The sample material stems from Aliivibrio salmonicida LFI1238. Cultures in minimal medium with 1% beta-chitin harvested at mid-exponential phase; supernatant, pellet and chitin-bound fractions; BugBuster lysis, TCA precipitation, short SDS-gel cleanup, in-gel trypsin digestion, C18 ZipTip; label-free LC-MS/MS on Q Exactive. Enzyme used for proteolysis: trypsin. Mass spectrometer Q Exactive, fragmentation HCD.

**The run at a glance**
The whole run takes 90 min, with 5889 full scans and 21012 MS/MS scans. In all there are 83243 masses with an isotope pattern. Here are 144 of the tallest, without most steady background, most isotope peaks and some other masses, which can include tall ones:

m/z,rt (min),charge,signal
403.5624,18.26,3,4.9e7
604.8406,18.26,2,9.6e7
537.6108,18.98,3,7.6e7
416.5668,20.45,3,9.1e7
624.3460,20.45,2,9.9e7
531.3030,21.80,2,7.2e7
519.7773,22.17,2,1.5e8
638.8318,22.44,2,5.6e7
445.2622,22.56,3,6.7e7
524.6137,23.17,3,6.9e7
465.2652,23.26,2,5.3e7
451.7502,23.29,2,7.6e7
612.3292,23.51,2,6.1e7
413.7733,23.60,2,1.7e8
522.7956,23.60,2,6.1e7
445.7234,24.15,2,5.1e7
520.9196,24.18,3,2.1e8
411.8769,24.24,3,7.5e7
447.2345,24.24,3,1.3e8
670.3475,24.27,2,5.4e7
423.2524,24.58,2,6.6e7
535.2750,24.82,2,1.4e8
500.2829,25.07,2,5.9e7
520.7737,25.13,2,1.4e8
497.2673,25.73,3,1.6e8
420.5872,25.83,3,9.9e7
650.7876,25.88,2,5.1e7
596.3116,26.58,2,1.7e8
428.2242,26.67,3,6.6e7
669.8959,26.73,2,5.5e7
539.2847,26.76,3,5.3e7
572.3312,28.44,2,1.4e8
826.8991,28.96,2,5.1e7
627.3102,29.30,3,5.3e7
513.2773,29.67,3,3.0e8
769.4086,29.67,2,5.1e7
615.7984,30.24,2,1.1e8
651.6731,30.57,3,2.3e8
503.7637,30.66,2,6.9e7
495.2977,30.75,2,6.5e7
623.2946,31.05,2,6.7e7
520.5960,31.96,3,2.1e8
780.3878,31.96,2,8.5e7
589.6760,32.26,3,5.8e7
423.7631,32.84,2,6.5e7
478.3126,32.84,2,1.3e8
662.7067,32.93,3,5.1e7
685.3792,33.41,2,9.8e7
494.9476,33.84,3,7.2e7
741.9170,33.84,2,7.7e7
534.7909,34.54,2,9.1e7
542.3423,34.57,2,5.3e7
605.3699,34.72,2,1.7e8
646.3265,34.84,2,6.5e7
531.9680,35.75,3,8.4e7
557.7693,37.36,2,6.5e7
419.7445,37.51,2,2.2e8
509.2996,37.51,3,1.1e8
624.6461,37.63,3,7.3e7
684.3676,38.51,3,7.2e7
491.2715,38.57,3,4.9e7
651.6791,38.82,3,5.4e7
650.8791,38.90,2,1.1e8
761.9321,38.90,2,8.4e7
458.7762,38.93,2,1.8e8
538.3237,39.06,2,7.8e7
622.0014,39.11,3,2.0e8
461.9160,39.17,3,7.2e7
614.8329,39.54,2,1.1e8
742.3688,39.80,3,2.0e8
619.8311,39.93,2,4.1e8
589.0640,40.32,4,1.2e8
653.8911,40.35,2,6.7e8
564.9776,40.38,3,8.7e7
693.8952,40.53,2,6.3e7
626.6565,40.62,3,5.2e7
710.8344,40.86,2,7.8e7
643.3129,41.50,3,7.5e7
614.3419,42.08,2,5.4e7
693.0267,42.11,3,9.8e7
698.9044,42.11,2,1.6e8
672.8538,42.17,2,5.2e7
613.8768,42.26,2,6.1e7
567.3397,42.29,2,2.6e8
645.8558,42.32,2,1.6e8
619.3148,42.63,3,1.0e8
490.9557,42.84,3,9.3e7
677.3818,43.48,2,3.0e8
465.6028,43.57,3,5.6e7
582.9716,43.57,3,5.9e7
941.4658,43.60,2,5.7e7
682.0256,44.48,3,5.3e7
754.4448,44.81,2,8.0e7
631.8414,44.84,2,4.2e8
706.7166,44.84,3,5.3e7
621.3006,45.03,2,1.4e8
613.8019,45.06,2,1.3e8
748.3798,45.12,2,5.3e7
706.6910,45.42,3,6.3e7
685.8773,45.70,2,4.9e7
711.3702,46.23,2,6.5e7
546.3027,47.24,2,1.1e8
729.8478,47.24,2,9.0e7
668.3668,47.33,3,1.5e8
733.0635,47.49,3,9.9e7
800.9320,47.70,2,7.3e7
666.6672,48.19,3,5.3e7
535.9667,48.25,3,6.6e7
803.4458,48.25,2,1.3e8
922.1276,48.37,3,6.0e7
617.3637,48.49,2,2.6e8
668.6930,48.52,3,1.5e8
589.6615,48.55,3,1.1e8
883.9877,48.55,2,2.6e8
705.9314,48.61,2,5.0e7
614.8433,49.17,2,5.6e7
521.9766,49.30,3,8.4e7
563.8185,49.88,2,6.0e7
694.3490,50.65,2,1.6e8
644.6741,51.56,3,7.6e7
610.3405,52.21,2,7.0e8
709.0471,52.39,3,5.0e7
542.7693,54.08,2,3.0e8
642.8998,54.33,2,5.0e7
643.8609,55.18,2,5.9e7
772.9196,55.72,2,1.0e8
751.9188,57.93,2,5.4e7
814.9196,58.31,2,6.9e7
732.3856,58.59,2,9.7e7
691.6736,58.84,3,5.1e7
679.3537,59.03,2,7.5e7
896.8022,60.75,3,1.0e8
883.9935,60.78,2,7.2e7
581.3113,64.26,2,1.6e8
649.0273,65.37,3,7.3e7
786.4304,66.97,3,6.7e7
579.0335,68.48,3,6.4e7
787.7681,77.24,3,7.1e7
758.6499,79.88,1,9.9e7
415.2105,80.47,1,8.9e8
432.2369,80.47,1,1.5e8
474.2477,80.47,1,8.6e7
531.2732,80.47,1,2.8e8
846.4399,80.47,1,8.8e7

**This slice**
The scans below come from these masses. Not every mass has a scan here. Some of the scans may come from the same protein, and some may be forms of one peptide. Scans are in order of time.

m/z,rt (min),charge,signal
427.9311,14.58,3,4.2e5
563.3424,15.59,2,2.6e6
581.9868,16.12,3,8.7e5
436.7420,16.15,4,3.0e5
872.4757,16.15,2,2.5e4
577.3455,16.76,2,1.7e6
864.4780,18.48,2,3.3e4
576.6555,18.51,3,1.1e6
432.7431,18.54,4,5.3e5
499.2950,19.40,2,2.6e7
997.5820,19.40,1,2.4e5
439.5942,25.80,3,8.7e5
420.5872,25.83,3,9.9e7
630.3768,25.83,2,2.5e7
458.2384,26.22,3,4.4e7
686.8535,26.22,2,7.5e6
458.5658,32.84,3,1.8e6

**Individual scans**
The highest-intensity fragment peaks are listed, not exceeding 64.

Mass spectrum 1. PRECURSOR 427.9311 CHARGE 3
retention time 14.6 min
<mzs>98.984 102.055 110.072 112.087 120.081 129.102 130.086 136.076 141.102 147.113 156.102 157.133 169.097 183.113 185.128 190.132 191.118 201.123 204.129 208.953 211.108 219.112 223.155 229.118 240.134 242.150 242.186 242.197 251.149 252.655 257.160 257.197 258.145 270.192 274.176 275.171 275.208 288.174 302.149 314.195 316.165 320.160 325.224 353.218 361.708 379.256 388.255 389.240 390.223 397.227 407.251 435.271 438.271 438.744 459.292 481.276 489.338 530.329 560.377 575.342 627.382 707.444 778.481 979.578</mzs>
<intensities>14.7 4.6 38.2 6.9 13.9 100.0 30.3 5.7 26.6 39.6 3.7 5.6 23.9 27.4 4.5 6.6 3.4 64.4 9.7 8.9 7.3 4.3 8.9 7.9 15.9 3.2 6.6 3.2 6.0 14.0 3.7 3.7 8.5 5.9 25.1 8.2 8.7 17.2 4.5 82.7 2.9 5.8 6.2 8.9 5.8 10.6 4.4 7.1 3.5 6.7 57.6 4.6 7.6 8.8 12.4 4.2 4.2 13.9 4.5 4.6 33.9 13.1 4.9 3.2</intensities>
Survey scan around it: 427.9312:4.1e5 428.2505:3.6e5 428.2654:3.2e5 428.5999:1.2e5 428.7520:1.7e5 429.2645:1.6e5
Proposed sequence: RLHPAFATLKK (confidence 99%)
What each peak is:
y1-H2O	129.10
b3	407.25
y1	147.11
Imm-H	110.07
y1-NH3	130.09
b5 2+	288.17
b4 2+	252.66
Imm-F	120.08
y6	707.44
a3	379.26
b3 2+	204.13
b8-H2O 2+	438.74
y2	275.21
y8 2+	438.27
b3-H2O	389.24
Imm-R-NH3	112.09
b7 2+	397.23
b2	270.19
int. FAT	320.16
b6 2+	361.71
y7	778.48
b5	575.34
int. FAT-H2O	302.15
y5	560.38
y4	489.34
y2-H2O	257.20
b3-NH3	390.22
a2	242.20
int. PAF	316.17

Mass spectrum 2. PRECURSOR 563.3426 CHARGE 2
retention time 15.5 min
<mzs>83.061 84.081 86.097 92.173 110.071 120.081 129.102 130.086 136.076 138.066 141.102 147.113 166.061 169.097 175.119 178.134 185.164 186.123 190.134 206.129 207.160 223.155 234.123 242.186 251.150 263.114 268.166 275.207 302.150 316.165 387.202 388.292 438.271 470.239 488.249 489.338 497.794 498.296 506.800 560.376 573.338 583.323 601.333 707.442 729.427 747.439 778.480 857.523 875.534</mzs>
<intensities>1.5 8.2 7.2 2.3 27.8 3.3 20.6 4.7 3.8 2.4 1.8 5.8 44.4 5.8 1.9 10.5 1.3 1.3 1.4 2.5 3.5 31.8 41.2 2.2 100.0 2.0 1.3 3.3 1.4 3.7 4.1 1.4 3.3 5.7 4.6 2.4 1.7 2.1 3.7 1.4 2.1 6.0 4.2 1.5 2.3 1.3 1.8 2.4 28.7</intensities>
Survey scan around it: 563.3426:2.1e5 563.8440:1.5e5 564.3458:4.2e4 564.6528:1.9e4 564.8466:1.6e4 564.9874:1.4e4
Compared with scan 1, this peptide measures about 156.10 Da lighter. Shared peaks include that scan's y1, y2, y4, y5, y6, y7 and y8 2+. Shifted by that mass: that scan's b3 to 251.15 (b2 here).
Proposed sequence: LHPAFATLKK (confidence 99%)
What each peak is:
b2	251.15
a2	223.16
y8	875.53
Imm-H	110.07
y1-H2O	129.10
Imm-K-NH3	84.08
Imm-L/I	86.10
y1	147.11
int. PA	169.10
y1-NH3	130.09
int. PAFAT	488.25
int. PAFATL	601.33
int. PAFA	387.20
int. PAF	316.17
y9 2+	506.80
Imm-F	120.08
y2	275.21
y8 2+	438.27
y8-H2O	857.52
y4	489.34
int. LK	242.19
y9-H2O 2+ isotope	498.30
y7	778.48
int. PA-CO	141.10
y9-H2O 2+	497.79
y6	707.44
y3	388.29
y5	560.38

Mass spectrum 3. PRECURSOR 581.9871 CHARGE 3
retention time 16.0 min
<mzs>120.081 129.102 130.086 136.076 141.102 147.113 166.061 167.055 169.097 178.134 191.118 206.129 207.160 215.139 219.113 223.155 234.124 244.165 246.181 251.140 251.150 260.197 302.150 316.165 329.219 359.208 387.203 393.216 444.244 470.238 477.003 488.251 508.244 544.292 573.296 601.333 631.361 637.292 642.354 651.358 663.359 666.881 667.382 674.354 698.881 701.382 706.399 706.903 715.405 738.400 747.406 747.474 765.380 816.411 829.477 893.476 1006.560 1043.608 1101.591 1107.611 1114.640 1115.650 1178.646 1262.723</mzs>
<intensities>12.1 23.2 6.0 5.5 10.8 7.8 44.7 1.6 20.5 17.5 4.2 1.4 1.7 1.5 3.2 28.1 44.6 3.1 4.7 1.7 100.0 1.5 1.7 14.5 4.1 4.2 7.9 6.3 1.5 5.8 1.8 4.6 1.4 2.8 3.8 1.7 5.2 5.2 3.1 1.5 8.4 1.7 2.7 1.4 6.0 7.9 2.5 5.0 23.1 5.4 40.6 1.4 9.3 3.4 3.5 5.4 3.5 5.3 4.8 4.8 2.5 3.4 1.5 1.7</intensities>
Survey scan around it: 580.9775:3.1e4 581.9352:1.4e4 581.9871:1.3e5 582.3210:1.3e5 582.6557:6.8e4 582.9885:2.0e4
Against scan 2, the neutral mass is about 618.27 Da heavier. Shared peaks include scan 2's b2 and y1. Moved by the same mass, divided by the ion's charge: scan 2's y2 to 893.48 (y7 here), y3 to 1006.56 (y8 here), y4 to 1107.61 (y9 here), y5 to 1178.65 (y10 here), y8 2+ to 747.41 (y13 2+ here).
Proposed sequence: LHPAFATLKKEDM(+15.99)VK (confidence 99%)
What each peak is:
b2	251.15
y13 2+	747.41
a2	223.16
y1-H2O	129.10
y13-CH4SO 2+	715.41
int. PA	169.10
int. PAF	316.17
Imm-F	120.08
int. PA-CO	141.10
y6	765.38
y11 2+	663.36
int. PAFA	387.20
y6-CH4SO	701.38
y1	147.11
y3	393.22
y1-NH3	130.09
y12 2+	698.88
y7	893.48
b7	738.40
y9-CH4SO	1043.61
y11-CH4SO 2+	631.36
y5	637.29
y9	1107.61
y2	246.18
int. PAFAT	488.25
int. AF-CO	191.12
y3-CH4SO	329.22
y7-CH4SO	829.48
y8	1006.56
y10-CH4SO isotope	1115.65
int. AF	219.11
y14 3+	544.29
y12-CH4SO 2+ isotope	667.38
y10-CH4SO	1114.64
int. PAFATL	601.33
y12-CH4SO 2+	666.88
y10	1178.65
int. TL	215.14
y4-CH4SO	444.24
y4	508.24

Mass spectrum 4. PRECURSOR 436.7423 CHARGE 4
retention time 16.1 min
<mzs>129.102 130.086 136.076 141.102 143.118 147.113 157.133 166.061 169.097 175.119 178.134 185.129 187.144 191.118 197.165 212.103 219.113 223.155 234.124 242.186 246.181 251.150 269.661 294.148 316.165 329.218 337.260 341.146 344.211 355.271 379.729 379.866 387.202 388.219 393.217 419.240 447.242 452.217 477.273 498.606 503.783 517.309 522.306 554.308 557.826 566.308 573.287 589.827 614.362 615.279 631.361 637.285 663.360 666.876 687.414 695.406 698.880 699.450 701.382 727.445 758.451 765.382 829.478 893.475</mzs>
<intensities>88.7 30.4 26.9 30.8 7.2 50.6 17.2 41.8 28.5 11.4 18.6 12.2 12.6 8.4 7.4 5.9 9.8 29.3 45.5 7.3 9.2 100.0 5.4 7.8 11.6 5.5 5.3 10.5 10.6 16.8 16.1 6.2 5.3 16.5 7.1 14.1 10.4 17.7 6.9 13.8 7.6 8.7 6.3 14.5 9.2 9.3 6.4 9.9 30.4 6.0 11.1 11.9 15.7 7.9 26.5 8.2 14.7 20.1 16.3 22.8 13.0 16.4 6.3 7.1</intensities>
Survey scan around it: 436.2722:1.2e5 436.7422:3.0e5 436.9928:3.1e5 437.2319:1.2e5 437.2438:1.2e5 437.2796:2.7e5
Same neutral mass as scan 3, in a different charge state and at about the same time. Recurring here: scan 3's y1, y2, y3, y5, y6, y7, y11 2+ and y12 2+.
Proposed sequence: LHPAFATLKKEDM(+15.99)VK (confidence 99%)
What each peak is:
b2	251.15
y1-H2O	129.10
y1	147.11
y1-NH3	130.09
a2	223.16
y6	765.38
y6-CH4SO	701.38
y11 2+	663.36
y12 2+	698.88
y9 2+	554.31
b4	419.24
y13 3+	498.61
y5	637.29
int. PAF	316.17
y11-CH4SO 2+	631.36
y7 2+	447.24
y10 2+	589.83
b5	566.31
y2	246.18
y10-CH4SO 2+	557.83
y12-CH4SO 2+	666.88
y8 2+	503.78
y7	893.48
y3	393.22
y5-CH4SO	573.29
y7-CH4SO	829.48
y9-CH4SO 2+	522.31
y3-CH4SO	329.22
int. PAFA	387.20

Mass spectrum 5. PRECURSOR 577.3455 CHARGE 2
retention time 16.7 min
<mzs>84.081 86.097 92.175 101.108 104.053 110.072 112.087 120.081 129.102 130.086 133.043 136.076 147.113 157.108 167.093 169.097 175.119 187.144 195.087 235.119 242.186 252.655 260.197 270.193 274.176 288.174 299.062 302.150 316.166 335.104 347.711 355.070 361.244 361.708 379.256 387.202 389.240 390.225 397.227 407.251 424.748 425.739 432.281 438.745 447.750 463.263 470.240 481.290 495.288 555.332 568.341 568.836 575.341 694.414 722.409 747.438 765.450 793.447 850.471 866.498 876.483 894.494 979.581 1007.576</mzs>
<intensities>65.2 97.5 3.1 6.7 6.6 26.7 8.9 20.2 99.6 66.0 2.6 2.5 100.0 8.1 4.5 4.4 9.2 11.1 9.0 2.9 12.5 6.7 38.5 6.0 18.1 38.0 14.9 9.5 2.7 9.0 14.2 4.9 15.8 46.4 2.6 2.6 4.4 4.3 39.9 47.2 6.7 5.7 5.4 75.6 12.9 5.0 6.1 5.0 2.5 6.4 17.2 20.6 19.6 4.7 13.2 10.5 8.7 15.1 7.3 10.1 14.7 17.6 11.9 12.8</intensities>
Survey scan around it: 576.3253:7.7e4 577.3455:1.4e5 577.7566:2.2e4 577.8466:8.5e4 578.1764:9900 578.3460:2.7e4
Against scan 1, the neutral mass is about 128.10 Da lighter. The peaks in common include scan 1's b2, b3, b5, b5 2+, b6 2+, b7 2+ and y1. Shifted by that mass: scan 1's y4 to 361.24 (y3 here), y5 to 432.28 (y4 here).
Proposed sequence: RLHPAFATLK (confidence 99%)
What each peak is:
y1	147.11
y1-H2O	129.10
Imm-L/I	86.10
b8-H2O 2+	438.75
y1-NH3	130.09
Imm-K-NH3	84.08
b3	407.25
b6 2+	361.71
b7 2+	397.23
y2	260.20
b5 2+	288.17
Imm-H	110.07
prec-NH3 2+	568.84
Imm-F	120.08
b5	575.34
b8	894.49
prec-H2O 2+	568.34
y3	361.24
b7	793.45
b8-H2O	876.48
b6	722.41
b8 2+	447.75
b9	1007.58
y2-H2O	242.19
a9	979.58
y7	747.44
a8	866.50
Imm-R-NH3	112.09
a7	765.45
Imm-K	101.11
b2	270.19
y4	432.28
a6	694.41
int. PA	169.10
b3-H2O	389.24
b3-NH3	390.23
int. HP	235.12
int. PAF	316.17
int. PAFA	387.20
a3	379.26
b9-H2O 2+	495.29

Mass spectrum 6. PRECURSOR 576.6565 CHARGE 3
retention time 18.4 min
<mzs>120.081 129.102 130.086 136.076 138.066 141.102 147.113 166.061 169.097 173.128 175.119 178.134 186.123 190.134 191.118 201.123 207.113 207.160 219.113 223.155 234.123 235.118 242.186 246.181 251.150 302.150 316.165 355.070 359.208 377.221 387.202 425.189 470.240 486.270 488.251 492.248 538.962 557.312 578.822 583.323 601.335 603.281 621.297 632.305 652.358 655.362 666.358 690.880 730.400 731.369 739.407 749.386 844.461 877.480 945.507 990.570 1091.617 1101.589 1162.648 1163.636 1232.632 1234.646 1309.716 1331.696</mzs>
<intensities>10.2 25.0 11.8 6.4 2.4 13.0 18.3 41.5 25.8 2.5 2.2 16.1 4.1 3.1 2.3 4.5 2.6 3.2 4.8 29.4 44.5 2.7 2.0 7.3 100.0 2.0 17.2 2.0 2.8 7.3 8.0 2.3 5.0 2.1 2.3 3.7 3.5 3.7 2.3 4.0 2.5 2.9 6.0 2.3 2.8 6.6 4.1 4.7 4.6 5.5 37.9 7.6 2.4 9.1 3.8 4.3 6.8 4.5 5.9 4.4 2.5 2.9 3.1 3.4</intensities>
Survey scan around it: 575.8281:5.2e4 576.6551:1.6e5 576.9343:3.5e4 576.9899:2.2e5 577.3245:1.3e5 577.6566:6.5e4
Against scan 3, this peptide measures about 15.99 Da lighter. Shared peaks include that scan's b2, y1 and y2. Moved by the same mass: that scan's y3 to 377.22, y4 to 492.25, y5 to 621.30, y6 to 749.39, y7 to 877.48.
Proposed sequence: LHPAFATLKKEDMVK (confidence 99%)
What each peak is:
b2	251.15
y13 2+	739.41
a2	223.16
int. PA	169.10
y1-H2O	129.10
y1	147.11
int. PAF	316.17
int. PA-CO	141.10
y1-NH3	130.09
Imm-F	120.08
y7	877.48
int. PAFA	387.20
y6	749.39
y3	377.22
y2	246.18
y9	1091.62
y11 2+	655.36
y5	621.30
y10	1162.65
y6-H2O	731.37
int. AF	219.11
y12 2+	690.88
y13-H2O 2+	730.40
y8	990.57
y4	492.25
y14 3+	538.96
y11	1309.72
y5-H2O	603.28
y3-H2O	359.21
int. HP	235.12
int. PAFATL	601.34
int. PAFAT	488.25
int. AF-CO	191.12
int. LK	242.19

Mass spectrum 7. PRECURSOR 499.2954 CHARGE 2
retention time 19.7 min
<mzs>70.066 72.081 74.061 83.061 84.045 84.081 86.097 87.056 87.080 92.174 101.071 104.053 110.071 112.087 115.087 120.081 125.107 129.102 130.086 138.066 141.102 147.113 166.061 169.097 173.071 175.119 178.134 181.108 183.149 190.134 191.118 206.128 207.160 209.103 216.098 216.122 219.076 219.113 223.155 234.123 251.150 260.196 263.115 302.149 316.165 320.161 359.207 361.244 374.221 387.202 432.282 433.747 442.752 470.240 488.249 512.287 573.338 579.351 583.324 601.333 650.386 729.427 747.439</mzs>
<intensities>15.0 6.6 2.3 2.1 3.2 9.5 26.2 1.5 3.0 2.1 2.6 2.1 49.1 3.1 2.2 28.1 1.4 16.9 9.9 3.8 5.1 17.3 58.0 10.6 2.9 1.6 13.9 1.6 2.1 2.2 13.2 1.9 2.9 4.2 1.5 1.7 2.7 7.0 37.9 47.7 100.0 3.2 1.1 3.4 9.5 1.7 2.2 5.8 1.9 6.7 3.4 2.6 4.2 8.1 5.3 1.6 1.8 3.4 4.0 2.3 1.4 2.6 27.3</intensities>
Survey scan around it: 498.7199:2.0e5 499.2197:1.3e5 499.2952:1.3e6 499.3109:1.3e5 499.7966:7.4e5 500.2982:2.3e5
Relative to scan 2, this peptide measures about 128.09 Da lighter. The peaks in common include scan 2's b2 and y1. Moved by the same mass: that scan's y3 to 260.20 (y2 here), y4 to 361.24 (y3 here), y5 to 432.28 (y4 here), y6 to 579.35 (y5 here), y7 to 650.39 (y6 here).
Proposed sequence: LHPAFATLK (confidence 99%)
What each peak is:
b2	251.15
Imm-H	110.07
a2	223.16
Imm-F	120.08
y7	747.44
Imm-L/I	86.10
y1	147.11
y1-H2O	129.10
Imm-P	70.07
int. AF-CO	191.12
int. PA	169.10
y1-NH3	130.09
Imm-K-NH3	84.08
int. PAF	316.17
int. AF	219.11
int. PAFA	387.20
y3	361.24
int. PAFAT	488.25
int. PA-CO	141.10
y8 2+	442.75
y4	432.28
int. FAT-H2O	302.15
y5	579.35
y2	260.20
y7-H2O	729.43
y8-H2O 2+	433.75
int. PAFATL	601.33
Imm-T	74.06
y7 2+	374.22
int. FAT	320.16
y6	650.39

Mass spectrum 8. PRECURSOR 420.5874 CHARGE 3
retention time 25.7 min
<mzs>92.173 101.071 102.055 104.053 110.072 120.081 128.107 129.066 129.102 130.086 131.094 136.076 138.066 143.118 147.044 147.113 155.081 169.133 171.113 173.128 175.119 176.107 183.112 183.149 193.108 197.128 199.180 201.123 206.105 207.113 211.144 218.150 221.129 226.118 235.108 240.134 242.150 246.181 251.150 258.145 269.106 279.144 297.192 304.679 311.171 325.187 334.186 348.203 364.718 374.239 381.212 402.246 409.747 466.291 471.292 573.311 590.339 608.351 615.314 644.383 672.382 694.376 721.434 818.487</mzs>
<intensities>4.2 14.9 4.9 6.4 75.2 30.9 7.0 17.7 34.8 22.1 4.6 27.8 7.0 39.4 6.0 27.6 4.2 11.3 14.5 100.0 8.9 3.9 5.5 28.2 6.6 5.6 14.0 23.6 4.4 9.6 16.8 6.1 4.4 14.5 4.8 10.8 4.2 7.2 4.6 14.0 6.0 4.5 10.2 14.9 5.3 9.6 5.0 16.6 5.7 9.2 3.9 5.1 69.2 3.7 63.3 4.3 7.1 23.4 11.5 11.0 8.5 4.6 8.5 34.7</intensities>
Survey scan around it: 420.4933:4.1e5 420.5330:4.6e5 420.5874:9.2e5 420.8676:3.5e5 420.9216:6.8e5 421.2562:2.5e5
Proposed sequence: AGISIPLHPGAVK (confidence 99%)
What each peak is:
Imm-H	110.07
y8 2+	409.75
y5	471.29
y1-H2O	129.10
y8	818.49
y1	147.11
y6	608.35
y1-NH3	130.09
b2	129.07
int. PLH	348.20
y6 2+	304.68
a2	101.07
int. PGA	226.12
int. GIS	258.15
int. GIS-H2O	240.13
int. PGAV	325.19
y4	374.24
y7	721.43
y2	246.18
b4-H2O	311.17
int. PLHPGA	573.31
b3	242.15
y9 2+	466.29

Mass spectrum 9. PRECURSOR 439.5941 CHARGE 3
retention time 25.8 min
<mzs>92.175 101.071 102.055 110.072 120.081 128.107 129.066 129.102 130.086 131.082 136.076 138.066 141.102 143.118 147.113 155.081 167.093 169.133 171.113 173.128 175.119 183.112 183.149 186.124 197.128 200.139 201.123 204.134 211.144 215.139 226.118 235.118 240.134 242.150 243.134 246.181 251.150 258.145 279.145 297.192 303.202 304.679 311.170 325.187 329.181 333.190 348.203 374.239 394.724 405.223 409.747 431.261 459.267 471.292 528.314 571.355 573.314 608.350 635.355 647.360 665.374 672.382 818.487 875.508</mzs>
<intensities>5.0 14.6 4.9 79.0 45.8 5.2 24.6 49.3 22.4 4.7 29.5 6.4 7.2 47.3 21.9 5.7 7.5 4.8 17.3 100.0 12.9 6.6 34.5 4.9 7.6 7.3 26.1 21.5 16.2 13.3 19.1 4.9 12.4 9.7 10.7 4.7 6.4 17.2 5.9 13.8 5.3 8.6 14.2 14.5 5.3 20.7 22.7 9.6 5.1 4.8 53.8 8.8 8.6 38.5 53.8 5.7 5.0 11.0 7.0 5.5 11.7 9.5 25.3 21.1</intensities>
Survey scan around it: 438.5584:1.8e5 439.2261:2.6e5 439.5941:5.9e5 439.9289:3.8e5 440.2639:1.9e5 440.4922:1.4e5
Proposed sequence: AGISIPLH(+57.02)PGAVK (confidence 50%)
What each peak is:
Imm-H	110.07
y1-H2O	129.10
y5	471.29
b2	129.07
y1-NH3	130.09
y1	147.11
y8	875.51
y6 2+	333.19
int. PGA	226.12
int. GIS	258.15
a2	101.07
int. PGAV	325.19
b4-H2O	311.17
int. GIS-H2O	240.13
y6	665.37
b3	242.15
y4	374.24
b4	329.18
int. PLH(+57.02)	405.22
y2	246.18

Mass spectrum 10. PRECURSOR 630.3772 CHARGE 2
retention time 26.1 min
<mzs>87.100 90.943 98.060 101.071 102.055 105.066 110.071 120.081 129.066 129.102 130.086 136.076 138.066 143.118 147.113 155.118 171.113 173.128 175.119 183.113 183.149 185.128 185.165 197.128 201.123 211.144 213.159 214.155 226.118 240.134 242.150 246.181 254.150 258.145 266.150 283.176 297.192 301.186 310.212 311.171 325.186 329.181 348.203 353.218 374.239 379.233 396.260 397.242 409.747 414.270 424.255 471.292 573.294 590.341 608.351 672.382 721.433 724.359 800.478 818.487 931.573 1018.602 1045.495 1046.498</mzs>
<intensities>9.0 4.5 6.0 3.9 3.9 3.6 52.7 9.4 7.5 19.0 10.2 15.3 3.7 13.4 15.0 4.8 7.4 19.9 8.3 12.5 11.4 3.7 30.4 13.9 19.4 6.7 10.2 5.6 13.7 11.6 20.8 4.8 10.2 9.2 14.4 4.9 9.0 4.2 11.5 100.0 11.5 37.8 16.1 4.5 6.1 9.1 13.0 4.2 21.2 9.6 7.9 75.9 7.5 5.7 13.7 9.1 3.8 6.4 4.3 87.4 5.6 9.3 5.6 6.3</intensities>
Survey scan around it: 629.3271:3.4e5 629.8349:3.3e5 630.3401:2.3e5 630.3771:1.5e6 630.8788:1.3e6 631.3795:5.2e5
Same neutral mass as scan 8, at another charge and at about the same time. The peaks in common include that scan's y1, y2, y4, y5, y6, y7, y8 and y8 2+.
Proposed sequence: AGISIPLHPGAVK (confidence 99%)
What each peak is:
b4-H2O	311.17
y8	818.49
y5	471.29
Imm-H	110.07
b4	329.18
y8 2+	409.75
b3	242.15
int. IS-CO	173.13
int. IS	201.12
y1-H2O	129.10
int. PLH	348.20
y1	147.11
y6	608.35
int. PGA	226.12
int. GI-CO	143.12
int. IS-H2O	183.11
int. GIS-H2O	240.13
int. PGAV	325.19
int. IP-CO	183.15
y1-NH3	130.09
y10	1018.60
int. GIS	258.15
b5-H2O	424.26
b2	129.07
int. GI	171.11
int. IP	211.14
y4	374.24
a3	214.16
y9	931.57
y2	246.18
a4	301.19
a2	101.07
y7	721.43

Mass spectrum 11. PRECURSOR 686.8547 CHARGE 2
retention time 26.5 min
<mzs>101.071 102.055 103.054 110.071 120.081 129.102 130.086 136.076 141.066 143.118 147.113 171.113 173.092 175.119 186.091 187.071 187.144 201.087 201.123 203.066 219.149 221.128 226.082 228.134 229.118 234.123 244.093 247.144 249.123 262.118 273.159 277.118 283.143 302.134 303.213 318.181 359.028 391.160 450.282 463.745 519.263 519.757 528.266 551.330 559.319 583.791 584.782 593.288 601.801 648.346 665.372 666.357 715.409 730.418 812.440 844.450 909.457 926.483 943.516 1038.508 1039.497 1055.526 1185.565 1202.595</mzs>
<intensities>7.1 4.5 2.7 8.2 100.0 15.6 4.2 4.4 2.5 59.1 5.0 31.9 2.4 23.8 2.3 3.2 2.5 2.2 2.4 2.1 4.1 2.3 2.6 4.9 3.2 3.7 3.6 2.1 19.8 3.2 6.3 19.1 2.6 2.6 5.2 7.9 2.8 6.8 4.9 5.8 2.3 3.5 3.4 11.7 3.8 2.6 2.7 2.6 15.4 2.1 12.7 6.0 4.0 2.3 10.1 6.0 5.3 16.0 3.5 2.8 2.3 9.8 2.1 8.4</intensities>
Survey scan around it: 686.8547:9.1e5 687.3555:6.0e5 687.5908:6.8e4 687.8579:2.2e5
Proposed sequence: AVFENFNTFKR (confidence 99%)
What each peak is:
Imm-F	120.08
a2	143.12
b2	171.11
y1	175.12
int. TF	249.12
int. FE	277.12
y7	926.48
y9 2+	601.80
y5	665.37
y4	551.33
y6	812.44
y8	1055.53
y9	1202.60
b3	318.18
int. FEN	391.16
y7 2+	463.75
y7-NH3	909.46
y2	303.21
y3	450.28
Imm-E	102.06
int. VF-CO	219.15
int. NF-CO	234.12
int. EN	244.09
y8-NH3 2+	519.76
y8 2+	528.27
int. NF	262.12
y8-NH3	1038.51
int. EN-H2O	226.08
y9-NH3 2+	593.29
y8-H2O 2+	519.26
int. TF-CO	221.13
int. VF	247.14
y9-NH3	1185.57
y5-NH3	648.35

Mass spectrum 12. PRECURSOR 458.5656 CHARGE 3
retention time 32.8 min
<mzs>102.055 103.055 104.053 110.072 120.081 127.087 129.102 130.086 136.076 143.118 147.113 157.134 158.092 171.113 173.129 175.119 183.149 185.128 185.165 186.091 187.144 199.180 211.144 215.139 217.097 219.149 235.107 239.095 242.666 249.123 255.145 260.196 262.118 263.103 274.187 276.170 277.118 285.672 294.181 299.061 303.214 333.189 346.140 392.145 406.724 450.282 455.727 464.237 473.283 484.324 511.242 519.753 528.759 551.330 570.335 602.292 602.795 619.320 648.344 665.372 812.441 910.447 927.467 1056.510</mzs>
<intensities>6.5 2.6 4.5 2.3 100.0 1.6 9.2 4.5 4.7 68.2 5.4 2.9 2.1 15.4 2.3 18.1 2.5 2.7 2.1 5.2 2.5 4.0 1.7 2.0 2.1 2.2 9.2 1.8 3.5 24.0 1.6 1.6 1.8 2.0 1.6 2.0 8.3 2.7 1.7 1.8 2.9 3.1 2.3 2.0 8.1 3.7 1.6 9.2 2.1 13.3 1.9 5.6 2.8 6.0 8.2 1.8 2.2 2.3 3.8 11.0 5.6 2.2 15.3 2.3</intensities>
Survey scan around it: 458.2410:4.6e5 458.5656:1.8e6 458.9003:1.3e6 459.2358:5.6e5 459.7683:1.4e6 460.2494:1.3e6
Relative to scan 11, this peptide measures about 0.98 Da heavier. Shared peaks include that scan's b2, y1, y2, y3, y4, y5 and y6. Moved by the same mass, divided by the ion's charge: that scan's y7 to 927.47, y7 2+ to 464.24, y8 to 1056.51, y8 2+ to 528.76, y9 2+ to 602.29.
Proposed sequence: AVFEN(+0.98)FNTFKR (confidence 99%)
What each peak is:
Imm-F	120.08
a2	143.12
int. TF	249.12
y1	175.12
b2	171.11
y7	927.47
y5	665.37
y7 2+	464.24
int. N(+0.98)F-CO	235.11
int. FE	277.12
y6 2+	406.72
Imm-E	102.06
y4	551.33
y8-H2O 2+	519.75
y6	812.44
y5-NH3	648.34
y3	450.28
y5 2+	333.19
y2	303.21
y8 2+	528.76
y8	1056.51
y9 2+ isotope	602.80
y7-NH3	910.45
y1-NH3	158.09
int. FEN(+0.98)	392.15
y4 2+	276.17
int. N(+0.98)F	263.10
int. FN	262.12
y9 2+	602.29
y7-NH3 2+	455.73

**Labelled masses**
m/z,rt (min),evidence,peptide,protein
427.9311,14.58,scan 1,RLHPAFATLKK,Exported protein (B6EL36)
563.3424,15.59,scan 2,LHPAFATLKK,Exported protein (B6EL36)
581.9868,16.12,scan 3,LHPAFATLKKEDM(+15.99)VK,Exported protein (B6EL36)
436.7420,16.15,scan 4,LHPAFATLKKEDM(+15.99)VK,Exported protein (B6EL36)
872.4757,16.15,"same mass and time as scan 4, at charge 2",LHPAFATLKKEDM(+15.99)VK,Exported protein (B6EL36)
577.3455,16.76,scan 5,RLHPAFATLK,Exported protein (B6EL36)
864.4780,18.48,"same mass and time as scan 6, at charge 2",LHPAFATLKKEDMVK,Exported protein (B6EL36)
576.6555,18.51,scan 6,LHPAFATLKKEDMVK,Exported protein (B6EL36)
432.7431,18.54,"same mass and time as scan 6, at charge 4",LHPAFATLKKEDMVK,Exported protein (B6EL36)
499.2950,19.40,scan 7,LHPAFATLK,Exported protein (B6EL36)
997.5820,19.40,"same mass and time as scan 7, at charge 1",LHPAFATLK,Exported protein (B6EL36)
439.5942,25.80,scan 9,AGISIPLH(+57.02)PGAVK (only a guess),"Exported protein (B6EL36), if the peptide is right"
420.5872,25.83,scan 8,AGISIPLHPGAVK,Exported protein (B6EL36)
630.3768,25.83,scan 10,AGISIPLHPGAVK,Exported protein (B6EL36)
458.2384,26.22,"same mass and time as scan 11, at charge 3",AVFENFNTFKR,Exported protein (B6EL36)
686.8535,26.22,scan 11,AVFENFNTFKR,Exported protein (B6EL36)
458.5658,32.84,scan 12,AVFEN(+0.98)FNTFKR,Exported protein (B6EL36)

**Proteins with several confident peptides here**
- Scans 1, 2, 3, 4, 5, 6, 7, 8, 10, 11 and 12: 7 peptides of Exported protein (VSAL_I0356, B6EL36). These scans cover residues 277-315 of its 324 residues. Scan 9 may belong here too.